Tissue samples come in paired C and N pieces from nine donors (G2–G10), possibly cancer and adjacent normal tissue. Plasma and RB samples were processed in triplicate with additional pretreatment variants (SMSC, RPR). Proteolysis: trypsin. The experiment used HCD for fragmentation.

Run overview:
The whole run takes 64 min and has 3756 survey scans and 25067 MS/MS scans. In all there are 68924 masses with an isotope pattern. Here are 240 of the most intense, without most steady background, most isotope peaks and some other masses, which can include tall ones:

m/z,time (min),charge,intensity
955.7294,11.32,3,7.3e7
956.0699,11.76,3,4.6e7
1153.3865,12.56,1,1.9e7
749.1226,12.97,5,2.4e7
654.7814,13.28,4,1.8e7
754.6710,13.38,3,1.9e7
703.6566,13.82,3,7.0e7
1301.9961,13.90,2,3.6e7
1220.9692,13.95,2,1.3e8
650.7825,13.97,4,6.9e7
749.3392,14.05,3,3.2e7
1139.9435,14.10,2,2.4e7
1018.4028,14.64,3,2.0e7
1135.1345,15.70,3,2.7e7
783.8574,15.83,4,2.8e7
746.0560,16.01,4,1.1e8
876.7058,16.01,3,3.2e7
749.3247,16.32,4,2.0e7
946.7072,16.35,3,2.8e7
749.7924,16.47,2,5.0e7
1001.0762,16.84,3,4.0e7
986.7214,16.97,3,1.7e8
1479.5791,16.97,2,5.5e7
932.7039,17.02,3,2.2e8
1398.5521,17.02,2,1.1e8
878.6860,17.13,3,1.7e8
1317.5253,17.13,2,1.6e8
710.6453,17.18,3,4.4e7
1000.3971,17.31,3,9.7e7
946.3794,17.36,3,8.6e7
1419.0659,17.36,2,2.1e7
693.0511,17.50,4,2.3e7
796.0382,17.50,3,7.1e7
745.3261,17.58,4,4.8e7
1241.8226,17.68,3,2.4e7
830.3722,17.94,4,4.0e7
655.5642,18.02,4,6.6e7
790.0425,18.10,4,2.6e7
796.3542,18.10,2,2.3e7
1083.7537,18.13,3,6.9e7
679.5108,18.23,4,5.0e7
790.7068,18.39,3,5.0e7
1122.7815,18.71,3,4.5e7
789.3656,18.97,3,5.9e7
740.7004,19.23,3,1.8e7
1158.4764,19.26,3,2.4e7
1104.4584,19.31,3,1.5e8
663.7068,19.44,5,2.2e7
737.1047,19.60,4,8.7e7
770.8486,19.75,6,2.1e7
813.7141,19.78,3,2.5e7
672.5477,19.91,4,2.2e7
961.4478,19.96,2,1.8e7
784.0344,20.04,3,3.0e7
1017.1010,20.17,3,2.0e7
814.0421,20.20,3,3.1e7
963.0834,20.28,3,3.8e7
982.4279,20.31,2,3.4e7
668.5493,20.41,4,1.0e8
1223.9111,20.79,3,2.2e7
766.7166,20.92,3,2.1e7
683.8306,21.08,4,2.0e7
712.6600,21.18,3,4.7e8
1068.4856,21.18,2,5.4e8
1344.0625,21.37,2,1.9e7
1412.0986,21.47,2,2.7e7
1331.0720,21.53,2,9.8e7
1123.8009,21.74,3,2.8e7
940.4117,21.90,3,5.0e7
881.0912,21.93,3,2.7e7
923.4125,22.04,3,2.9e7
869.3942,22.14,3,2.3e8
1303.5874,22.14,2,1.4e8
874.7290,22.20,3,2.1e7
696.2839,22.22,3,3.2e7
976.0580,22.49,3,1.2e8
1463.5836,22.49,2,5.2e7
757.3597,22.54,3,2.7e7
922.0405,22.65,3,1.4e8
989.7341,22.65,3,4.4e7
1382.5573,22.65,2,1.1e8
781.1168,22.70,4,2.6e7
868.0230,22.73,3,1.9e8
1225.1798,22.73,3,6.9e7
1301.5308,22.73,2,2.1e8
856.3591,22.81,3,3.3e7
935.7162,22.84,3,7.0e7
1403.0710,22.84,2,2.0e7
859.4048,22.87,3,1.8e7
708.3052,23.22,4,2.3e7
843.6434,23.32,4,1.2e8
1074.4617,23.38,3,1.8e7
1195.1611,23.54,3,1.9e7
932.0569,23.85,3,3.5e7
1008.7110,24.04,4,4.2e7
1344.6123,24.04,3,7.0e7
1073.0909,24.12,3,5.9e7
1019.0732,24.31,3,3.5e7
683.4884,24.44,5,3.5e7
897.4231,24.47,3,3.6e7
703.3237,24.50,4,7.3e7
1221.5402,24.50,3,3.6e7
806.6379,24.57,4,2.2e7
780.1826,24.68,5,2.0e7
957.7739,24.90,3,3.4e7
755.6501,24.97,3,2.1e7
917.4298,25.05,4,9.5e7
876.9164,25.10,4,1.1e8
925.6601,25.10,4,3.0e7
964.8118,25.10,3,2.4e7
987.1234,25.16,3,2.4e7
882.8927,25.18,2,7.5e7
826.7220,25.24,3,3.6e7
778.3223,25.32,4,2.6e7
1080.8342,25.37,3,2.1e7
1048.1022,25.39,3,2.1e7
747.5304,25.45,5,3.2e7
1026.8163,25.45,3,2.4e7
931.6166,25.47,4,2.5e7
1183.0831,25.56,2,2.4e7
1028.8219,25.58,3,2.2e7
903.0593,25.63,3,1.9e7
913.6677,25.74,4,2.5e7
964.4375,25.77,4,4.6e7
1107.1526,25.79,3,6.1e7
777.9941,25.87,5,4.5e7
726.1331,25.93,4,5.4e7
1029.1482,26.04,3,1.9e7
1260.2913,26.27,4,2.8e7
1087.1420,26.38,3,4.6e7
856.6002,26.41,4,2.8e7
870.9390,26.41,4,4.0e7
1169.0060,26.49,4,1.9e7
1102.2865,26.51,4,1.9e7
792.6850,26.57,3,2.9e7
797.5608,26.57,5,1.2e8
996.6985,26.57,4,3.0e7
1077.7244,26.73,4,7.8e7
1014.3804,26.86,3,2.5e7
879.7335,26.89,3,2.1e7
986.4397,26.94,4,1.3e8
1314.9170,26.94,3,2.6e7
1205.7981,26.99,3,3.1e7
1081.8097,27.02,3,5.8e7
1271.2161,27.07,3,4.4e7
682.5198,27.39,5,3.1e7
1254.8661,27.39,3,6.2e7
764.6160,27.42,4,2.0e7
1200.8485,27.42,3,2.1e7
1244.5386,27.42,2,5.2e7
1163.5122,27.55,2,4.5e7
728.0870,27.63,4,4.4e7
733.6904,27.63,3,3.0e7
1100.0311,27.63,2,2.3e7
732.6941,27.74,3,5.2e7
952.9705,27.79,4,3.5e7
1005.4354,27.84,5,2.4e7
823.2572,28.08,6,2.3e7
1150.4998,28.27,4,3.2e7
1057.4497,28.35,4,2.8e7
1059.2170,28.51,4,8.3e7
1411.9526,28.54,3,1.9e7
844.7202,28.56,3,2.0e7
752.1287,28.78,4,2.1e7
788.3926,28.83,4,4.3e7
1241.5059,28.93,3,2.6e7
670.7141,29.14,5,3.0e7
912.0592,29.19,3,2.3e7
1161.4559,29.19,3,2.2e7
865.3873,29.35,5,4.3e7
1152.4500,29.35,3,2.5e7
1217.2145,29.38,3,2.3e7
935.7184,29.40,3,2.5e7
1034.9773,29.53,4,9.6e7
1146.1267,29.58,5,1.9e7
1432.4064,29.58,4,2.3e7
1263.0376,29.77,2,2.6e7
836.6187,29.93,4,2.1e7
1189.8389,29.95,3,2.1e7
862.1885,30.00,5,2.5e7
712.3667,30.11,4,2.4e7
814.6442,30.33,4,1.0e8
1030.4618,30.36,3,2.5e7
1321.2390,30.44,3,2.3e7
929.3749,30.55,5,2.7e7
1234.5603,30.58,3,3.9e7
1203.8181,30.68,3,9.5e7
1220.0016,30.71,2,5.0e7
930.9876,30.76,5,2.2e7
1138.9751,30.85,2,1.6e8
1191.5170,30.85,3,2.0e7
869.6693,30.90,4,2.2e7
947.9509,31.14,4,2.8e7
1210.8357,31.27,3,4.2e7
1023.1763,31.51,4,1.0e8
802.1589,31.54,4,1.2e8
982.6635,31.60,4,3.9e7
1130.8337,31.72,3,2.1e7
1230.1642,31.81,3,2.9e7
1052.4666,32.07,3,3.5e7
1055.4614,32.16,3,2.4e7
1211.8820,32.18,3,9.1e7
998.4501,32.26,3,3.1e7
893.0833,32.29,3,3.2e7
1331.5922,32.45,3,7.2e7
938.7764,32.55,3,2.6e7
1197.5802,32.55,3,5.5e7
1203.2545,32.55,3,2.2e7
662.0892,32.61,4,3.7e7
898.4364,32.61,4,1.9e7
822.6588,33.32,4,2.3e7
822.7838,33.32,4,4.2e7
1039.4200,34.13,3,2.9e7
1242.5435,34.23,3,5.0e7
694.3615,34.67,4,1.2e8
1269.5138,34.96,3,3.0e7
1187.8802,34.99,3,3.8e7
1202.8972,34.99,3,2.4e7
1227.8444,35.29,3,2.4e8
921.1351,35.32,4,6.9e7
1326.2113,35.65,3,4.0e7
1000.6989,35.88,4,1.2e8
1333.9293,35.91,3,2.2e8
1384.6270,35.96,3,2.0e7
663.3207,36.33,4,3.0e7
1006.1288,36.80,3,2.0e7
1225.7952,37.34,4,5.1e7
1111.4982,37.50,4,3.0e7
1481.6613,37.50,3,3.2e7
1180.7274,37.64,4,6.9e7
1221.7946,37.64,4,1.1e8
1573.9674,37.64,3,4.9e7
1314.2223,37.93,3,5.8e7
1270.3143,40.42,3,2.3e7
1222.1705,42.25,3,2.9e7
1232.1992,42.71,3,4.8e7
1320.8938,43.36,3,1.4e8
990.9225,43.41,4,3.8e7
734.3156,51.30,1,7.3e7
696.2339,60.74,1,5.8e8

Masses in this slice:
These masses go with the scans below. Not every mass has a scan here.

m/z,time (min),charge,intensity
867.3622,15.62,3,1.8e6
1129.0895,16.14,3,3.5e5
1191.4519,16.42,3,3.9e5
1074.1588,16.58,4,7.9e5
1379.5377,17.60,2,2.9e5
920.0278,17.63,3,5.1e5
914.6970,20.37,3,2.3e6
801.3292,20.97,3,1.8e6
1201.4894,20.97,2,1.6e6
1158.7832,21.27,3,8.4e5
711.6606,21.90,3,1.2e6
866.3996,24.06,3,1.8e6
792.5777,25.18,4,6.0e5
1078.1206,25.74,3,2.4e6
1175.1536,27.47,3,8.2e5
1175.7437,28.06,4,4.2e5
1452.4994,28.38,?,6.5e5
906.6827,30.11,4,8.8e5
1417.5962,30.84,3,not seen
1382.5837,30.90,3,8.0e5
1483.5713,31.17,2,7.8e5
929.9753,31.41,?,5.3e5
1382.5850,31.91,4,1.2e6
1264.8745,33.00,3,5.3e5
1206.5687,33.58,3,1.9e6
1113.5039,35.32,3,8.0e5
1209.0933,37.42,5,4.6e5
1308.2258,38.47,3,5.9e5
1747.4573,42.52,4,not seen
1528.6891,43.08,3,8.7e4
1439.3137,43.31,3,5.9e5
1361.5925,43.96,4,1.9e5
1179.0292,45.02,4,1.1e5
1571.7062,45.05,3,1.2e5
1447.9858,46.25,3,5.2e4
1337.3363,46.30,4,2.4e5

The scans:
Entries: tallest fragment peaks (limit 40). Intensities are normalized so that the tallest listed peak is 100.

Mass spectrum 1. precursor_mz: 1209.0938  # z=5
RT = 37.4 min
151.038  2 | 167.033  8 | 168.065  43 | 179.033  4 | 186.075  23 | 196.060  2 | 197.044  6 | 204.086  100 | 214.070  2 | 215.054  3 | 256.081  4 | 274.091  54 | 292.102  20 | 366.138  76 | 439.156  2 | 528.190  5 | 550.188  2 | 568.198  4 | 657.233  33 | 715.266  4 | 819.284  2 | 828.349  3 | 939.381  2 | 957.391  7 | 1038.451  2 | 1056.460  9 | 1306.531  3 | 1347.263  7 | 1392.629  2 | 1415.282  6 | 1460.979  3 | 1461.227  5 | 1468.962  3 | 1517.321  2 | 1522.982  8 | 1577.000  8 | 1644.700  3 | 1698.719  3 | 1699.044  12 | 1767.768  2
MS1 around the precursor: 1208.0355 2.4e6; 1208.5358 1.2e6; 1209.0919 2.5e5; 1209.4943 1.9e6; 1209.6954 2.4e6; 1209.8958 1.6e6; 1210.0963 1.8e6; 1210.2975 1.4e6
Interpretation: none found

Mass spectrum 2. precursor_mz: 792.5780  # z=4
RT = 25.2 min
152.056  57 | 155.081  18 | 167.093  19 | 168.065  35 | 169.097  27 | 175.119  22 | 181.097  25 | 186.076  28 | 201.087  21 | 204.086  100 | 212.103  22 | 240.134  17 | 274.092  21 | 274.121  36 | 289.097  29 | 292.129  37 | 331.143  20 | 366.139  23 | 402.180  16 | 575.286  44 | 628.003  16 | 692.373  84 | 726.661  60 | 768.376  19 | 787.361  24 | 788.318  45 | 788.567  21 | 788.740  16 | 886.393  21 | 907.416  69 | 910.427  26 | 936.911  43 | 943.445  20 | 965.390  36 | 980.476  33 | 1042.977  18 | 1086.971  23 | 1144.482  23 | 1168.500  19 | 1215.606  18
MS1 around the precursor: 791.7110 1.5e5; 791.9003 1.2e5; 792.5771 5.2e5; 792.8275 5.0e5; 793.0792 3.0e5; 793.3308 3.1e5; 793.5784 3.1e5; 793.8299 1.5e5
Interpretation: LC[+57.0215]GAC[+57.0215]GNFDGDQTNDWH[+57.0215]DSQEKPAMEK [long shot] or LC[+57.0215]GAC[+57.0215]GNFDGDQTNDWHDSQEK[+57.0215]PAMEK [long shot] or LC[+57.0215]GAC[+57.0215]GNFDGDQTNDWHDSQE[+57.0215]KPAMEK [long shot]
Positional isomers that this scan does not fully resolve.
Fragment ions for the first candidate: b2 274.12, internal-C[+57.0215]GA 289.10, b3 331.14, b4 402.18, y5 575.29, parent-17^4 788.32, parent-17^4+i 788.57, y14^2 886.39, y15^2 936.91, y8-17 943.45, y25^3 965.39, y18^2 1086.97, y19^2 1144.48

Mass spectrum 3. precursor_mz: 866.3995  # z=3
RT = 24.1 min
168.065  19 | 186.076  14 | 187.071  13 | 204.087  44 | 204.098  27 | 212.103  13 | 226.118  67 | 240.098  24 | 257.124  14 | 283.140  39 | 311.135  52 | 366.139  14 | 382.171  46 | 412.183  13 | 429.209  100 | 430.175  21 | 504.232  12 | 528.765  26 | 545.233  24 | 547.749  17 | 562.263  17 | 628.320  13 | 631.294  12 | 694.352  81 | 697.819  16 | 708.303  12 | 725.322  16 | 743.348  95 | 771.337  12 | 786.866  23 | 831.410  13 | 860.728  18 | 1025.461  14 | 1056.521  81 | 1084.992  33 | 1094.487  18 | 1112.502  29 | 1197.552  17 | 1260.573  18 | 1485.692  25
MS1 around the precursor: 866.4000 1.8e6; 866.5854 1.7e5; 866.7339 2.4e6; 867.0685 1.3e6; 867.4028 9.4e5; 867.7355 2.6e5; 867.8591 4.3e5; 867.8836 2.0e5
Interpretation: QQAAYYAQTSPQGM[+15.9949]PQHPPAPQGQ [very likely]
Fragment ions: y2-17 187.07, y2 204.10, internal-PQ 226.12, b2-17 240.10, b2 257.12, internal-PQG 283.14, b3-17 311.14, b4-17 382.17, y4-17 412.18, y4 429.21, internal-PQGM[+15.9949] 430.18, y10^2 528.77, b5-17 545.23, b5 562.26, internal-PQHPPA 628.32, y7 694.35, b6-17 708.30, b6 725.32, y14^2 743.35, y15^2 786.87, y8 831.41, parent-17^3 860.73, b9 1025.46, y10 1056.52, b20^2 1084.99, b10-18 1094.49, b10 1112.50, b22^2 1197.55, y12 1260.57, y14 1485.69

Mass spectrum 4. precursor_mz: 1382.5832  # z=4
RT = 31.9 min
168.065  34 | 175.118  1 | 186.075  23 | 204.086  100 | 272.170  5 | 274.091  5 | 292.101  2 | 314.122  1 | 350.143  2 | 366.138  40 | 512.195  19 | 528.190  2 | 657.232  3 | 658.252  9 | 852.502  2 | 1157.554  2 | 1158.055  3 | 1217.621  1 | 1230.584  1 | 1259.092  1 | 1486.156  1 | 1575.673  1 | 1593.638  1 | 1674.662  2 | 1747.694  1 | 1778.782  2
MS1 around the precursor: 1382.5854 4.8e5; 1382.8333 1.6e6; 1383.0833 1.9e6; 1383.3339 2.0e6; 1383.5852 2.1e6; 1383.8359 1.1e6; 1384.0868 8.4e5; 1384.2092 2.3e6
Interpretation: not identified

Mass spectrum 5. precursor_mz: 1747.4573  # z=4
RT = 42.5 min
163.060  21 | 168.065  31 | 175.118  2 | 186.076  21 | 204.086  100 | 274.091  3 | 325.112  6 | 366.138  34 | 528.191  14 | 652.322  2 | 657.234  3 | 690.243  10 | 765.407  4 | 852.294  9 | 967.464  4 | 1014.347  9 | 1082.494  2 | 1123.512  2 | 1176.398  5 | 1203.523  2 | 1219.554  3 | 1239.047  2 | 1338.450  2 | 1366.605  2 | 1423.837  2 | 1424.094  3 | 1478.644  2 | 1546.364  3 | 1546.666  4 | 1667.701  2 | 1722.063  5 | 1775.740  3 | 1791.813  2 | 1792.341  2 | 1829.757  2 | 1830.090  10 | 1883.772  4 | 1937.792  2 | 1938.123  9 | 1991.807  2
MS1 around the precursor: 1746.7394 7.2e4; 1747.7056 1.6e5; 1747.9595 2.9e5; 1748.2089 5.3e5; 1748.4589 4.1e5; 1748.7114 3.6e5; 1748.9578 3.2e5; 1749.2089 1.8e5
Interpretation: none found

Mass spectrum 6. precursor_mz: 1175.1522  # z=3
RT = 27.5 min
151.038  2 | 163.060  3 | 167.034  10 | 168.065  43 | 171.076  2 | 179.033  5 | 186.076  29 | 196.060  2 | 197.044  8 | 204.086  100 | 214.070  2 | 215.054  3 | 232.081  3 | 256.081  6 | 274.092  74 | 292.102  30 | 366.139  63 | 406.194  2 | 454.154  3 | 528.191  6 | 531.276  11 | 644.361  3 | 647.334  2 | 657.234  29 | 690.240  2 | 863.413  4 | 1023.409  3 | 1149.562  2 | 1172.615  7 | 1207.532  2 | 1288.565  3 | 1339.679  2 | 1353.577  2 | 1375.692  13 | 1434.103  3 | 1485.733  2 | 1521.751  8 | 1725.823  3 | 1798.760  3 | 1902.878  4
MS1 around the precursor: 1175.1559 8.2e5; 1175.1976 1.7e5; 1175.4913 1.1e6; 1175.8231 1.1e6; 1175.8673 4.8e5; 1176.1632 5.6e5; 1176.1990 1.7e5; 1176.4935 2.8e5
Interpretation: N[+2350.8304]ETLALPAESK [very likely]
Fragment ions: oxonium HexNAc-2H2O 168.07, oxonium HexNAc-H2O 186.08, oxonium HexNAc 204.09, oxonium NeuAc-H2O 274.09, oxonium NeuAc 292.10, oxonium HexHexNAc 366.14, oxonium Hex2HexNAc 528.19, y5 531.28, y6 644.36, oxonium HexHexNAcNeuAc 657.23, Y0 1172.62, Y1 1375.69, Y1+Fuc 1521.75, Y4 1902.88

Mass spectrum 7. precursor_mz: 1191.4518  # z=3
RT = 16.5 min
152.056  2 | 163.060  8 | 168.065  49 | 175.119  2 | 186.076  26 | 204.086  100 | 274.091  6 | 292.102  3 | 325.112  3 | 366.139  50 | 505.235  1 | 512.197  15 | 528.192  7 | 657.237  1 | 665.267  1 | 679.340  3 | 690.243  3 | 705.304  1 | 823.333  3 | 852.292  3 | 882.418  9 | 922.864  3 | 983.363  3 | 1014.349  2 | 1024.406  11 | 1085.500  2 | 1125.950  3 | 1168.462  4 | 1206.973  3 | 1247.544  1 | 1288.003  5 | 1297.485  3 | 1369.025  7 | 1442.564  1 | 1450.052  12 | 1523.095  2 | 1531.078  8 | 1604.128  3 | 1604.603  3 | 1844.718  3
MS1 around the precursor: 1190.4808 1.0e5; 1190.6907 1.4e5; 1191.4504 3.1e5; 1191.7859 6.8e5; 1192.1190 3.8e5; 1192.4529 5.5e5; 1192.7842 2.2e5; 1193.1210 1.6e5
Interpretation: FANNTEGQC[+57.0215]GTC[+57.0215]TNDR with an N-glycan of about 1728 Da, composition not settled [very likely]
Fragment ions: oxonium HexNAc-2H2O 168.07, y1 175.12, oxonium HexNAc-H2O 186.08, oxonium HexNAc 204.09, oxonium HexHexNAc 366.14, y4 505.24, oxonium HexHexNAcFuc 512.20, oxonium Hex2HexNAc 528.19, y5 665.27, y7 823.33, Y0^2 922.86, y8 983.36, Y1^2 1024.41, Y2^2 1125.95, Y3^2 1206.97, Y4^2 1288.00, y11 1297.49, Y5^2 1369.03, Y0 1844.72

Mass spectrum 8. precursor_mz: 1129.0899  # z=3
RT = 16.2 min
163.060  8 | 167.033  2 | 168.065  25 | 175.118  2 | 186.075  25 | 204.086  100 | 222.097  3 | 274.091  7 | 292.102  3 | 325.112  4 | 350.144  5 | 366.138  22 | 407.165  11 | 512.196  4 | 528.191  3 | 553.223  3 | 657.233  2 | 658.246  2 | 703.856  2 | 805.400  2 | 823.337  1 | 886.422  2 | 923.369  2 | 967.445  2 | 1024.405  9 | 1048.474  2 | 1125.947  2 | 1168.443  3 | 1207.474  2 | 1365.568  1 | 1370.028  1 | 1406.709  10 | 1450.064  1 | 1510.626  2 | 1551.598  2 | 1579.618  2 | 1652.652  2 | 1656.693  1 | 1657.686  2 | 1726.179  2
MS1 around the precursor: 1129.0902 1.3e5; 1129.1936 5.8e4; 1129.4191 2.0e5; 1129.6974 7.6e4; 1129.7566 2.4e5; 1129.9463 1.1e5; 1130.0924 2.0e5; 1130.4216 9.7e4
Interpretation: FANNTEGQC[+57.0215]GTC[+57.0215]TNDR plus an N-glycan near 1541 Da; its composition is open [very likely]
Fragment ions: oxonium HexNAc-2H2O 168.07, y1 175.12, oxonium HexNAc-H2O 186.08, oxonium HexNAc 204.09, oxonium HexHexNAc 366.14, oxonium Hex2HexNAc 528.19, y7 823.34, Y1^2 1024.41, Y2^2 1125.95, y10 1168.44

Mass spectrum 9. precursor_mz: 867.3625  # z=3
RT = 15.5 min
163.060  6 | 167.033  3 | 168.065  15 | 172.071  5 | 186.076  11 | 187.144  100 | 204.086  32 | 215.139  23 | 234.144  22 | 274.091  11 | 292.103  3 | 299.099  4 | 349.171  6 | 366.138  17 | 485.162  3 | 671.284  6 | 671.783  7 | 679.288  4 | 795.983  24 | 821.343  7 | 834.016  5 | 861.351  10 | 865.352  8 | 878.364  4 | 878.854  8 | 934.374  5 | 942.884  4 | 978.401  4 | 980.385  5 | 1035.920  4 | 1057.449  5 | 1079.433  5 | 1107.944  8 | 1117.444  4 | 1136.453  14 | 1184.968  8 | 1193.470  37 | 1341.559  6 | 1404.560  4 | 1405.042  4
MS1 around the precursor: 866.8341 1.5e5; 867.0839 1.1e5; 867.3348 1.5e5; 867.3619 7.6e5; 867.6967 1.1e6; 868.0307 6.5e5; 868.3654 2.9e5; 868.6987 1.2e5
Interpretation: TLNGGSDAQDGNQPQHN[+0.9840]GESNEDSK [very likely] or TLNGGSDAQDGN[+0.9840]QPQHNGESNEDSK [long shot]
Positional isomers that this scan does not fully resolve.
Fragment ions for the first candidate: internal-NG 172.07, a2 187.14, b2 215.14, y2 234.14, y3 349.17, y12^2 671.78, y6 679.29, y23^3 795.98, y15^2 821.34, parent-18^3 861.35, y8 865.35, y16^2 878.85, y17-17^2 934.37, y17^2 942.88, y18^2 978.40, y9 980.39, y19^2 1035.92, y20^2 1079.43, y21^2 1107.94, y10 1117.44, y22^2 1136.45, y23-17^2 1184.97, y23^2 1193.47

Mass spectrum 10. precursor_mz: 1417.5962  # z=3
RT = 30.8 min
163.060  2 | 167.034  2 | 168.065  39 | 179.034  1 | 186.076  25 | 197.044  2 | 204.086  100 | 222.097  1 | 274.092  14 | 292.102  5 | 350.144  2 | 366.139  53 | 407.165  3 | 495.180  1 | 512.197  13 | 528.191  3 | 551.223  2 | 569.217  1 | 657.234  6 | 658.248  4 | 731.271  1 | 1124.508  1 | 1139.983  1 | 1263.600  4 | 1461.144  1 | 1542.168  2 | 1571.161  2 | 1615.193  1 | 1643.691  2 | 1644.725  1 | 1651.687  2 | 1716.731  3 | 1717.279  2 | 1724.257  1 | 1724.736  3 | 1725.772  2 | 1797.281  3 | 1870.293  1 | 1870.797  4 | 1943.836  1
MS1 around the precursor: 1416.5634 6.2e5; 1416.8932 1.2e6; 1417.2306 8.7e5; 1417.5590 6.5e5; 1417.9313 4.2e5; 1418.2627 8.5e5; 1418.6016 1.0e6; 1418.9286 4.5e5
Interpretation: no reliable match

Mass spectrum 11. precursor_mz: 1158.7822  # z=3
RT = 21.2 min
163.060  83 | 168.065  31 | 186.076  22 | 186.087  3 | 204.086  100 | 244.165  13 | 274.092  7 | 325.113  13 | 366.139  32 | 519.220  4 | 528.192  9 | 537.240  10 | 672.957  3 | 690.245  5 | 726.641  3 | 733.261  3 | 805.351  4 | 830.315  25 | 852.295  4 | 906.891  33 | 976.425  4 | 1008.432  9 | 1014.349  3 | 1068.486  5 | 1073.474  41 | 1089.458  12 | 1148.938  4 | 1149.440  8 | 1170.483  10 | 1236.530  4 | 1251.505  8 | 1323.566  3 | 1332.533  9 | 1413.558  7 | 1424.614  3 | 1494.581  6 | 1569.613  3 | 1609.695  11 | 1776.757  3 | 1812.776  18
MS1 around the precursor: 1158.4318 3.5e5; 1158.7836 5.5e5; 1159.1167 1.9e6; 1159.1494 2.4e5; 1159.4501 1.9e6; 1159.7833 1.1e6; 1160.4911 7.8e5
Interpretation: NATSYPPMC[+57.0215]TQDPK with an N-glycan of about 1865 Da, composition not settled [very likely]
Fragment ions: oxonium HexNAc-2H2O 168.07, oxonium HexNAc-H2O 186.08, b2 186.09, oxonium HexNAc 204.09, y2 244.17, oxonium HexHexNAc 366.14, b5-18 519.22, oxonium Hex2HexNAc 528.19, Y3^3 726.64, internal-PMC[+57.0215]TQD 733.26, Y0^2 805.35, Y1^2 906.89, y8 976.43, Y2^2 1008.43, y9 1073.47, Y3^2 1089.46, Y4^2 1170.48, y10 1236.53, b11 1251.51, y11 1323.57, y12 1424.61, Y0 1609.70, Y1 1812.78

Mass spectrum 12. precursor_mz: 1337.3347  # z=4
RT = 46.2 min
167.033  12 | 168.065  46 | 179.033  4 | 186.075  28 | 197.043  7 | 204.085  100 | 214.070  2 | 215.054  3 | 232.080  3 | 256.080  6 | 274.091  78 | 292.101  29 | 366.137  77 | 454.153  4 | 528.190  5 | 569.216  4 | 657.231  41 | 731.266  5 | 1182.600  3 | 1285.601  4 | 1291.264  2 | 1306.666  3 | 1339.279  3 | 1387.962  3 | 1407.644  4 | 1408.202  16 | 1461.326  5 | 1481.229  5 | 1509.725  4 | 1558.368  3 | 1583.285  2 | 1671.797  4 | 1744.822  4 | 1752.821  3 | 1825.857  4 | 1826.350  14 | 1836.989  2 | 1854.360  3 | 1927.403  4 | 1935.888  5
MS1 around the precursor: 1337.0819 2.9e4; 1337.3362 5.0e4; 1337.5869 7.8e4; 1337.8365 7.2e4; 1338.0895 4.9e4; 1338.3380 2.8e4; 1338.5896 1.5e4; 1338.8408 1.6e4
Interpretation: none found

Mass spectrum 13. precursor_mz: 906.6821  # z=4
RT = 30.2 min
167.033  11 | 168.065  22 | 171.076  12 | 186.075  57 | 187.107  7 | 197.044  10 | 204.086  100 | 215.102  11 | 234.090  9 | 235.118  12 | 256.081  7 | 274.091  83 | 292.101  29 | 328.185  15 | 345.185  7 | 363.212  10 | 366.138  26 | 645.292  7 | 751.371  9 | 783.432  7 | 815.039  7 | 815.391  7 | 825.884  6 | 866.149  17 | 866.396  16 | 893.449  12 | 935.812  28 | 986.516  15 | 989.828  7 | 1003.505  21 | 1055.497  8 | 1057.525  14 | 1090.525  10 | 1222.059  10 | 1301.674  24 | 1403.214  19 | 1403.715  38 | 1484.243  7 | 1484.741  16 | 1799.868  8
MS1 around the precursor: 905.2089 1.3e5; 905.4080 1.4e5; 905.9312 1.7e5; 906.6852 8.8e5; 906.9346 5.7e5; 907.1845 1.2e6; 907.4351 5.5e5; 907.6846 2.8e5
Interpretation: unknown

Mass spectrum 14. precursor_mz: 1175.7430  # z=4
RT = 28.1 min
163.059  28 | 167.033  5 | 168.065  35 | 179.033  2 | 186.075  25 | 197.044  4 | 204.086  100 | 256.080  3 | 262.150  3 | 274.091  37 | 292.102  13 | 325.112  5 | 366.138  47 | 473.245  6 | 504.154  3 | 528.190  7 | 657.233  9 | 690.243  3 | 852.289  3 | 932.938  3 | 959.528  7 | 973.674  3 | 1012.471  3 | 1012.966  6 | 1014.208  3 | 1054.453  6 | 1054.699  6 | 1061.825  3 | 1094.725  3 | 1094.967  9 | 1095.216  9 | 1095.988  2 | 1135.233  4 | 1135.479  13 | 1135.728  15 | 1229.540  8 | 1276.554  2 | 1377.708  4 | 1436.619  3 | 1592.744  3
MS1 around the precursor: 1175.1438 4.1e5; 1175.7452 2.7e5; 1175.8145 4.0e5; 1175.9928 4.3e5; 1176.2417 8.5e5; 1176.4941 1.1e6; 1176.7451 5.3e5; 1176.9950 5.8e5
Interpretation: not identified

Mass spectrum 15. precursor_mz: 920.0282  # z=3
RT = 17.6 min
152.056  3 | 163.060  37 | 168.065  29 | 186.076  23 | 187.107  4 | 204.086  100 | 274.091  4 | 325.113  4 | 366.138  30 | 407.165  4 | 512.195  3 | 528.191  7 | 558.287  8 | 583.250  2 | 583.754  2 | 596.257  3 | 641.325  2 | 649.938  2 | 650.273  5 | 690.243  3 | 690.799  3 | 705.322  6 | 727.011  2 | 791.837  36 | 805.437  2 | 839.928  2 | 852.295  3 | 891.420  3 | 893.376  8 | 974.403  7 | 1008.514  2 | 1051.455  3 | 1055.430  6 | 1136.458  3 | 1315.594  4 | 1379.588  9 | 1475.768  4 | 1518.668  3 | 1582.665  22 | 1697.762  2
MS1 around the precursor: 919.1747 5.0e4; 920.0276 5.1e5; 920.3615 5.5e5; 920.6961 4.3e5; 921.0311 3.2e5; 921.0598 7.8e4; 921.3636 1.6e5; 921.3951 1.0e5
Interpretation: DVNC[+57.0215]SVM[+15.9949]GPQEK carrying about 1378 Da of N-glycan of unsettled composition [very likely]
Fragment ions: oxonium HexNAc-2H2O 168.07, oxonium HexNAc-H2O 186.08, a2 187.11, oxonium HexNAc 204.09, oxonium HexHexNAc 366.14, oxonium Hex2HexNAc 528.19, y5 558.29, y10^2 583.25, y10^2+i 583.75, y6-64 641.33, Y3^3 649.94, Y3^3+i 650.27, y6 705.32, Y1^2 791.84, y8 891.42, Y2^2 893.38, Y3^2 974.40, y9 1051.46, Y4^2 1055.43, Y5^2 1136.46, Y0 1379.59, Y1 1582.67

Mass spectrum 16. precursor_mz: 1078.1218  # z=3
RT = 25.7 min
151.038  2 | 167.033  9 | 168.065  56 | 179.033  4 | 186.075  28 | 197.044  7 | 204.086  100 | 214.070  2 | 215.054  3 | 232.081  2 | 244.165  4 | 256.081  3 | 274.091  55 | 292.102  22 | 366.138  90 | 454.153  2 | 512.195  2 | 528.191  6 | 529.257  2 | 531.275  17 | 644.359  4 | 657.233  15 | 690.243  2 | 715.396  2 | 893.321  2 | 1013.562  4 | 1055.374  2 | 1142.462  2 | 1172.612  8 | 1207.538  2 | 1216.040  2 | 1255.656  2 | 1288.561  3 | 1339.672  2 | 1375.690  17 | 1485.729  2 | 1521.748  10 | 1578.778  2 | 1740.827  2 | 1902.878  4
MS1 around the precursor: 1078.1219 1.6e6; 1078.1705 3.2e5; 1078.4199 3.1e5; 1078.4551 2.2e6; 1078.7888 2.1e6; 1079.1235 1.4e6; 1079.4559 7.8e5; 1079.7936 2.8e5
Interpretation: N[+2059.7349]ETLALPAESK [very likely]
Fragment ions: oxonium HexNAc-2H2O 168.07, oxonium HexNAc-H2O 186.08, oxonium HexNAc 204.09, oxonium NeuAc-H2O 274.09, oxonium NeuAc 292.10, oxonium HexHexNAc 366.14, oxonium HexHexNAcFuc 512.20, oxonium Hex2HexNAc 528.19, b5 529.26, y5 531.28, y6 644.36, oxonium HexHexNAcNeuAc 657.23, y7 715.40, Y0 1172.61, Y1 1375.69, Y1+Fuc 1521.75, Y2 1578.78, Y3 1740.83, Y4 1902.88

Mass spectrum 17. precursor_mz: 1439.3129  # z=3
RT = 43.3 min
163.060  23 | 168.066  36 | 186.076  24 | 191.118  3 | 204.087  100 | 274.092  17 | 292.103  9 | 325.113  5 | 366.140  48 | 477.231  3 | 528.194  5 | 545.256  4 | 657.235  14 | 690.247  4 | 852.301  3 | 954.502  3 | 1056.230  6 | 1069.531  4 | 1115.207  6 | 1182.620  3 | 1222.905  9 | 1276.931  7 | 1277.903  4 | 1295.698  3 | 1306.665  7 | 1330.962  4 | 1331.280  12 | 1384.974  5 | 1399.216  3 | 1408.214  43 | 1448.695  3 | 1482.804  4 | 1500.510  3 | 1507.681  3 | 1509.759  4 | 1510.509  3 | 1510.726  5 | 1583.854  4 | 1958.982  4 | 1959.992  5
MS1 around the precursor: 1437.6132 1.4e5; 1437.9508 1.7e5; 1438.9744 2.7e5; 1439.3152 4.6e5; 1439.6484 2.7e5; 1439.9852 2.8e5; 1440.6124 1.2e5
Interpretation: AFENVTDLQWLILDHNLLENSK carrying about 1703 Da of N-glycan of unsettled composition, taking the precursor as the M+1 isotope peak [very likely]
Fragment ions: oxonium HexNAc-2H2O 168.07, oxonium HexNAc-H2O 186.08, a2 191.12, oxonium HexNAc 204.09, oxonium HexHexNAc 366.14, y4 477.23, oxonium Hex2HexNAc 528.19, y8 954.50, y9 1069.53, y10 1182.62, y11 1295.70, Y0^2 1306.67, Y1^2 1408.21, Y2^2 1509.76

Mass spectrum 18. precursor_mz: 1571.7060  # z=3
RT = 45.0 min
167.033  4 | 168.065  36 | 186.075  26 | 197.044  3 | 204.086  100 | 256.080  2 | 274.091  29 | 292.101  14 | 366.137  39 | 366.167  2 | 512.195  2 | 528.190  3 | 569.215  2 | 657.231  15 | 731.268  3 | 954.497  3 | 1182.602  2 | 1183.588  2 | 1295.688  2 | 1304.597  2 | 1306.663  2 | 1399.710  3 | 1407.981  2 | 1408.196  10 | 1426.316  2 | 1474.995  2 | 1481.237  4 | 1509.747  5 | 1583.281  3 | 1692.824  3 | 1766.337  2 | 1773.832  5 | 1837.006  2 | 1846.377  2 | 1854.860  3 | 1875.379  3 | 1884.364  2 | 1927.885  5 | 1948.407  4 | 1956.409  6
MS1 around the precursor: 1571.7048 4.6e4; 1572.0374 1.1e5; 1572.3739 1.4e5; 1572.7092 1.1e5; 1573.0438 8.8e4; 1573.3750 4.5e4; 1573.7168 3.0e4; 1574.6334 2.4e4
Interpretation: none found

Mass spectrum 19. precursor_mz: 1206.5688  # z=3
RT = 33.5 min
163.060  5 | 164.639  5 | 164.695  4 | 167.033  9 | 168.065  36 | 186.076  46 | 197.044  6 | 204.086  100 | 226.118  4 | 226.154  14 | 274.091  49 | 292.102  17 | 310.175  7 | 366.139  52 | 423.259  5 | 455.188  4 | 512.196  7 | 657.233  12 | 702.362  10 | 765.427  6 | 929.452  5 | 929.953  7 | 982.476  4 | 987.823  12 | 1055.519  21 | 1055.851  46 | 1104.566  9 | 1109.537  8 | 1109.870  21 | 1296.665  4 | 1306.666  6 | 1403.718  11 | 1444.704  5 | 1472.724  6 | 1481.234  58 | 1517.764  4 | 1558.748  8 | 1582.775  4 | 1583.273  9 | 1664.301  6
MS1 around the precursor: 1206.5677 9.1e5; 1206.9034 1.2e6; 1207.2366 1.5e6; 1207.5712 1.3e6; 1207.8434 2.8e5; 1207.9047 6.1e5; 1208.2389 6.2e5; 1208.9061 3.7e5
Interpretation: no confident match

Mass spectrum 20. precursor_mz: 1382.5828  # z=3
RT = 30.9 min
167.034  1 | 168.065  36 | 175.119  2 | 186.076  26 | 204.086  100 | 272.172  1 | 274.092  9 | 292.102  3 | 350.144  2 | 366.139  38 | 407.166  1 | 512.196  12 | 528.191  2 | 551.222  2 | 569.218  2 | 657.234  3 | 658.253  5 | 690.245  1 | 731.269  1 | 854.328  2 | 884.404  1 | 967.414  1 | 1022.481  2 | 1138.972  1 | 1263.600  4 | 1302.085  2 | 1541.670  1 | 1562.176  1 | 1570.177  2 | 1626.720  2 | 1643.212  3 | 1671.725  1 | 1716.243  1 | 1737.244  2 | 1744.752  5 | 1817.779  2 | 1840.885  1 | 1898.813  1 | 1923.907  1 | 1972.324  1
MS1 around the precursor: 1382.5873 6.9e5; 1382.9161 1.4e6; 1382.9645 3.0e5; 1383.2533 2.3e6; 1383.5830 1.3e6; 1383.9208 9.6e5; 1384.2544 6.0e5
Interpretation: YLPVN[+2303.8409]SSLLTSDC[+57.0215]SER via the M+1 peak [very likely]
Fragment ions: oxonium HexNAc-2H2O 168.07, y1 175.12, oxonium HexNAc-H2O 186.08, oxonium HexNAc 204.09, oxonium NeuAc-H2O 274.09, oxonium NeuAc 292.10, oxonium HexHexNAc 366.14, oxonium HexHexNAcFuc 512.20, oxonium Hex2HexNAc 528.19, y4 551.22, oxonium HexHexNAcNeuAc 657.23, y7 854.33, y8 967.41, Y1^2 1022.48, Y0 1840.89

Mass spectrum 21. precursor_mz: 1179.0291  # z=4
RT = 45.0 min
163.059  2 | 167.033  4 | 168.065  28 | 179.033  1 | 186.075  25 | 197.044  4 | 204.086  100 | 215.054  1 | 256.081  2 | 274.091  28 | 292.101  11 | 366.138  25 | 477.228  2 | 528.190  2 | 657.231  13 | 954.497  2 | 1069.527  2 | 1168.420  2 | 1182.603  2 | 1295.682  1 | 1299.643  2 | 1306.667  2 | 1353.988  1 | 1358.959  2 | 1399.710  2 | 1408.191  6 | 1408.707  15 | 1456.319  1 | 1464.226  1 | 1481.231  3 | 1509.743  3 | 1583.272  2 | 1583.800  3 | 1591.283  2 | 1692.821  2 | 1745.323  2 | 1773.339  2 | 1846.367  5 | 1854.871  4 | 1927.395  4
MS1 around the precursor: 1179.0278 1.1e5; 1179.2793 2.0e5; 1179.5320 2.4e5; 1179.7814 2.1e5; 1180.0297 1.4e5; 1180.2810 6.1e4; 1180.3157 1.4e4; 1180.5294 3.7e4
Interpretation: AFEN[+2100.7615]VTDLQWLILDHNLLENSK [very likely]
Fragment ions: oxonium HexNAc-2H2O 168.07, oxonium HexNAc-H2O 186.08, oxonium HexNAc 204.09, oxonium NeuAc-H2O 274.09, oxonium NeuAc 292.10, oxonium HexHexNAc 366.14, y4 477.23, oxonium Hex2HexNAc 528.19, oxonium HexHexNAcNeuAc 657.23, y8 954.50, y9 1069.53, y10 1182.60, y11 1295.68, b11-18 1299.64, Y0^2 1306.67, Y1^2 1408.19, Y1+Fuc^2 1481.23, Y2^2 1509.74

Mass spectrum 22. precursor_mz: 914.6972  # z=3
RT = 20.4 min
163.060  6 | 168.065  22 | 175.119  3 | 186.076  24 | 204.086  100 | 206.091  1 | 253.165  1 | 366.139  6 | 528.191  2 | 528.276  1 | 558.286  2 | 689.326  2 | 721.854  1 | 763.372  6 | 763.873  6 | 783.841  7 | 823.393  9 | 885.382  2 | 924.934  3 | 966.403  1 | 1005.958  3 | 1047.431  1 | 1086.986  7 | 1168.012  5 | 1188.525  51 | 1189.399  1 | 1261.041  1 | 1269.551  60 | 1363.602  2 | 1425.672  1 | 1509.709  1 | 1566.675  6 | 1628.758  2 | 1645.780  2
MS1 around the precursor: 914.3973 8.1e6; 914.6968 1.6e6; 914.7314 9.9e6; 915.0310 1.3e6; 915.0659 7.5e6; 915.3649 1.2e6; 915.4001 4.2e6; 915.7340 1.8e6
Interpretation: not identified

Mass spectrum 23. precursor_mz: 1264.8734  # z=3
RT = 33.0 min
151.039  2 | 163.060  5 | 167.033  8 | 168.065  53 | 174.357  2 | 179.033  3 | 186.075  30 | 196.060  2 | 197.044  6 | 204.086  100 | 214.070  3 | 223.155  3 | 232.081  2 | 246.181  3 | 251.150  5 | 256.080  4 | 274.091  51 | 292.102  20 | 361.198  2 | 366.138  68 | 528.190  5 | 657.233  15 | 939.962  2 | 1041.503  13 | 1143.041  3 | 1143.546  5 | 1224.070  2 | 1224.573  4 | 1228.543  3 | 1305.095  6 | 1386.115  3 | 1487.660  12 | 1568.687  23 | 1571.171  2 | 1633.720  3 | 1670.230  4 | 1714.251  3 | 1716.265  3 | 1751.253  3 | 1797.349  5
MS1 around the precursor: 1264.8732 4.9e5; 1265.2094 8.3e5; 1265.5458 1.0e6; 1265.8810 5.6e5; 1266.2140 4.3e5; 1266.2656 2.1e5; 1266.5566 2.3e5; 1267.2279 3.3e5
Interpretation: none found

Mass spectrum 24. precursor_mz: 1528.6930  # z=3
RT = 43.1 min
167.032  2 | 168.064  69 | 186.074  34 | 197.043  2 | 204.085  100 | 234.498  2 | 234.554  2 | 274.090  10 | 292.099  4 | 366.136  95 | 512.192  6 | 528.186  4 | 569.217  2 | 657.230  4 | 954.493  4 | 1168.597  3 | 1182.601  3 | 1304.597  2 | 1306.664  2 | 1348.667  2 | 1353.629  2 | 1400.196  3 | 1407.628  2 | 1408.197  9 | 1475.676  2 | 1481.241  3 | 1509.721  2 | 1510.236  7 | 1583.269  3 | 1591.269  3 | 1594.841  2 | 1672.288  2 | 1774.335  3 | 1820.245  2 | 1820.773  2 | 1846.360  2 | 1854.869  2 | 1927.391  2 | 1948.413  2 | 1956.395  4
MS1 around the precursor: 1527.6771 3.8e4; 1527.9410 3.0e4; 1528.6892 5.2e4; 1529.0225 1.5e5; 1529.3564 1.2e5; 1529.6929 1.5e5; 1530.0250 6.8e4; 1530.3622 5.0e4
Interpretation: unidentified

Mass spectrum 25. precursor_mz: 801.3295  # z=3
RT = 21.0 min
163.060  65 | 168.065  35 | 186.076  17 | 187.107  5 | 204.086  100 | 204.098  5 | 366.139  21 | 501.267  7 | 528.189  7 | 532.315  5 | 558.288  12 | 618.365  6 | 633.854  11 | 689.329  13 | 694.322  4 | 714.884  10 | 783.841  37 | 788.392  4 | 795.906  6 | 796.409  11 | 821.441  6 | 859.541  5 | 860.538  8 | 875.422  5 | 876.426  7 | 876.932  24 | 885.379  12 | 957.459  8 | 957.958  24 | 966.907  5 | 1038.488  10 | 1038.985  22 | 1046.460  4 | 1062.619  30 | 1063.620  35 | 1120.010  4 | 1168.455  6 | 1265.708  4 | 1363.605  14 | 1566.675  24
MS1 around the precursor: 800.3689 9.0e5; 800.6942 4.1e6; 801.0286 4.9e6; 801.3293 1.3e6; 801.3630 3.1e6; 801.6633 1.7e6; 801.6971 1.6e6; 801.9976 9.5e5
Interpretation: DVNC[+57.0215]SVMGPQEK plus an N-glycan near 1038 Da; its composition is open [very likely]
Fragment ions: oxonium HexNAc-2H2O 168.07, oxonium HexNAc-H2O 186.08, a2 187.11, oxonium HexNAc 204.09, oxonium HexHexNAc 366.14, y4 501.27, oxonium Hex2HexNAc 528.19, y5 558.29, y6 689.33, Y1^2 783.84, y7 788.39, y8 875.42, Y2^2 885.38, Y0 1363.61, Y1 1566.68

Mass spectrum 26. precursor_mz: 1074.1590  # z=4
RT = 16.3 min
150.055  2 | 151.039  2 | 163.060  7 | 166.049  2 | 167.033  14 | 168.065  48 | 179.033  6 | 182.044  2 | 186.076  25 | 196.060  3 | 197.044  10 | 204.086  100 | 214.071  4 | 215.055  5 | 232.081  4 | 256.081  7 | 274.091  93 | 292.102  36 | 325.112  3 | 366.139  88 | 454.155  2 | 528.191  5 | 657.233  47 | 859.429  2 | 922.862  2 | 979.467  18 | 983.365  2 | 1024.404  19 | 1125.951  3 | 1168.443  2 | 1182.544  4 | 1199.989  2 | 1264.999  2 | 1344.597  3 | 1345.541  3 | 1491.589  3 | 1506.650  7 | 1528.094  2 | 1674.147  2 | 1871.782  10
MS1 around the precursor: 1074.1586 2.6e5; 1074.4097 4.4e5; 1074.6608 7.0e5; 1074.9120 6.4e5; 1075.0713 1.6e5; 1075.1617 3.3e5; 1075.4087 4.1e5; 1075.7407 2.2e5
Interpretation: no reliable match

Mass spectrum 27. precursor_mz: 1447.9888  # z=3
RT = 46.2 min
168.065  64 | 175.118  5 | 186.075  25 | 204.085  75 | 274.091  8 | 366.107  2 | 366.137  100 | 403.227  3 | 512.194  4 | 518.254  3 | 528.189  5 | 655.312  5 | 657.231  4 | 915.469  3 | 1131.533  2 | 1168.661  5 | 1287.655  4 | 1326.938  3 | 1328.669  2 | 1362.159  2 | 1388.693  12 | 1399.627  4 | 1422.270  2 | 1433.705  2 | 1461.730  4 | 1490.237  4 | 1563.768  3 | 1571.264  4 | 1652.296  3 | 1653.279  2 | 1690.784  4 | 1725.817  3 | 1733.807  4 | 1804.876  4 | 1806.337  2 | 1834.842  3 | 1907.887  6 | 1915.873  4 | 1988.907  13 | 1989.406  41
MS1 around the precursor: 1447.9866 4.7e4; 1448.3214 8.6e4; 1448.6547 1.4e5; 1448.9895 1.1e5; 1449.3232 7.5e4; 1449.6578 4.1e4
Interpretation: VTQNLTLIEESLTSEFIHDIDR, glycosylated (about 1769 Da of glycan, composition uncertain) [very likely]
Fragment ions: oxonium HexNAc-2H2O 168.07, y1 175.12, oxonium HexNAc-H2O 186.08, oxonium HexNAc 204.09, oxonium HexHexNAc 366.14, y3 403.23, oxonium HexHexNAcFuc 512.19, y4 518.25, oxonium Hex2HexNAc 528.19, y5 655.31, y7 915.47, y9 1131.53, Y1^2 1388.69, Y1+Fuc^2 1461.73, Y2^2 1490.24, Y3^2 1571.26, Y4^2 1652.30, y14 1690.78

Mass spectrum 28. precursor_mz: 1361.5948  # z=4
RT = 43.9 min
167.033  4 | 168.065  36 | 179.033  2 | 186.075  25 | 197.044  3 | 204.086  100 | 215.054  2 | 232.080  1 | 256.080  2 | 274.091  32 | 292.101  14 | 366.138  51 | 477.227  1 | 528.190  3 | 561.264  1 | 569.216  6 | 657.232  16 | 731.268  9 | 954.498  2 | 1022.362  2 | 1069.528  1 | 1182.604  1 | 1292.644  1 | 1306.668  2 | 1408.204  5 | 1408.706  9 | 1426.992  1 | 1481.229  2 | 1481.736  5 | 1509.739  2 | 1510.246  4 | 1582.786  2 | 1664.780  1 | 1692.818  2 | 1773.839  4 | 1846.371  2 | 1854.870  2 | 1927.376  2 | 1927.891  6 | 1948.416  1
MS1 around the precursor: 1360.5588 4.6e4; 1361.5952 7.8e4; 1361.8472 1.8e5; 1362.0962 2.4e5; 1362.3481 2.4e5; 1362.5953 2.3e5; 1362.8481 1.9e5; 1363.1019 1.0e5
Interpretation: AFEN[+2831.0259]VTDLQWLILDHNLLENSK [very likely]
Fragment ions: oxonium HexNAc-2H2O 168.07, oxonium HexNAc-H2O 186.08, oxonium HexNAc 204.09, oxonium NeuAc-H2O 274.09, oxonium NeuAc 292.10, oxonium HexHexNAc 366.14, y4 477.23, oxonium Hex2HexNAc 528.19, b5 561.26, oxonium HexHexNAcNeuAc 657.23, y8 954.50, y9 1069.53, y10 1182.60, Y0^2 1306.67, Y1^2 1408.20, Y1^2+i 1408.71, Y1+Fuc^2 1481.23, Y1+Fuc^2+i 1481.74, Y2^2 1509.74, Y2^2+i 1510.25, Y2+Fuc^2 1582.79

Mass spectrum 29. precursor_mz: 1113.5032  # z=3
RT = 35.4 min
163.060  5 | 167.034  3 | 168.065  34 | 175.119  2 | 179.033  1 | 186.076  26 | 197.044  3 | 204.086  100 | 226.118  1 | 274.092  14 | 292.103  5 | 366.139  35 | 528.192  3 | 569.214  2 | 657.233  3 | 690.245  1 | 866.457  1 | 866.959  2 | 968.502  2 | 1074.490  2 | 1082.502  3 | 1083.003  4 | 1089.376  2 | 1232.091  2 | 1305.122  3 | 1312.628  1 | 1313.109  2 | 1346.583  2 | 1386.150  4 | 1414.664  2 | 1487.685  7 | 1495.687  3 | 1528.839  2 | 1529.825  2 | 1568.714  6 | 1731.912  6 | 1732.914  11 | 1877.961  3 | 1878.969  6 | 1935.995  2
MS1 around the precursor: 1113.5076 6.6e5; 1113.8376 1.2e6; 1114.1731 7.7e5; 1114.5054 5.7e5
Interpretation: no peptide assigned

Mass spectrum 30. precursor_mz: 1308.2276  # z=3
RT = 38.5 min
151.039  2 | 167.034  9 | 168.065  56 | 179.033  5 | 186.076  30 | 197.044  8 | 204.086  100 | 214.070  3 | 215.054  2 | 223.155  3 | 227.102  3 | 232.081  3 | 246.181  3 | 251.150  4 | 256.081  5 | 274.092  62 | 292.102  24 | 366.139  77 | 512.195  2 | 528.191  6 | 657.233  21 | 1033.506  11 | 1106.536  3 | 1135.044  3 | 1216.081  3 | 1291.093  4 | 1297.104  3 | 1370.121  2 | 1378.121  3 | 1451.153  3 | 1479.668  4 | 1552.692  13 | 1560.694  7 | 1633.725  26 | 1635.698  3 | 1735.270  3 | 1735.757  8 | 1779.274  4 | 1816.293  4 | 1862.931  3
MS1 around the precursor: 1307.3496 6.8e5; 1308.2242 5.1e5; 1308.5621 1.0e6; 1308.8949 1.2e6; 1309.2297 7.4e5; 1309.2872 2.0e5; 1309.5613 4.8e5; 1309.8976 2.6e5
Interpretation: no reliable match

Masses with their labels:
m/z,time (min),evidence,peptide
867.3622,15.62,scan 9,TLNGGSDAQDGNQPQHN[+0.9840]GESNEDSK (site uncertain)
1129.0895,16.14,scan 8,FANNTEGQC[+57.0215]GTC[+57.0215]TNDR plus an N-glycan near 1541 Da; its composition is open
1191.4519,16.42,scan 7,FANNTEGQC[+57.0215]GTC[+57.0215]TNDR carrying about 1728 Da of N-glycan of unsettled composition
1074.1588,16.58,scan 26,unknown
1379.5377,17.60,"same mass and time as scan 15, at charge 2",DVNC[+57.0215]SVM[+15.9949]GPQEK carrying about 1378 Da of N-glycan of unsettled composition
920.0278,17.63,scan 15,DVNC[+57.0215]SVM[+15.9949]GPQEK carrying about 1378 Da of N-glycan of unsettled composition
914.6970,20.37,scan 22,unknown
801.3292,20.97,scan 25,"DVNC[+57.0215]SVMGPQEK, glycosylated (about 1038 Da of glycan, composition uncertain)"
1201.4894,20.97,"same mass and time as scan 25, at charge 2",DVNC[+57.0215]SVMGPQEK carrying about 1038 Da of N-glycan of unsettled composition
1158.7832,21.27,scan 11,NATSYPPMC[+57.0215]TQDPK carrying about 1865 Da of N-glycan of unsettled composition
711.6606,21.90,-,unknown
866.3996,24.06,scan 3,QQAAYYAQTSPQGM[+15.9949]PQHPPAPQGQ
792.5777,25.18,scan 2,LC[+57.0215]GAC[+57.0215]GNFDGDQTNDWH[+57.0215]DSQEKPAMEK (only a guess)
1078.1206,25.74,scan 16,N[+2059.7349]ETLALPAESK
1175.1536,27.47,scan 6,N[+2350.8304]ETLALPAESK
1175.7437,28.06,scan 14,unknown
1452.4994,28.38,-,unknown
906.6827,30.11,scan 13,unknown
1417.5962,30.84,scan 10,unknown
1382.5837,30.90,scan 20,YLPVN[+2303.8409]SSLLTSDC[+57.0215]SER via the M+1 peak
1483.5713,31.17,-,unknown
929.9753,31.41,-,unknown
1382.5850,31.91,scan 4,unknown
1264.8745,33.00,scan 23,unknown
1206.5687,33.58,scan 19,unknown
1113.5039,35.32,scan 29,unknown
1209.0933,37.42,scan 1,unknown
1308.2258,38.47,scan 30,unknown
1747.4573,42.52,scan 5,unknown
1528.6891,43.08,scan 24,unknown
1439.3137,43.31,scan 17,"AFENVTDLQWLILDHNLLENSK plus an N-glycan near 1703 Da; its composition is open, taking the precursor as the M+1 isotope peak"
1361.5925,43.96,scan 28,AFEN[+2831.0259]VTDLQWLILDHNLLENSK
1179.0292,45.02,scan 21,AFEN[+2100.7615]VTDLQWLILDHNLLENSK
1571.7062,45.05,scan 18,unknown
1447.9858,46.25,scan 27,VTQNLTLIEESLTSEFIHDIDR plus an N-glycan near 1769 Da; its composition is open
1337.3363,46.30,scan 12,unknown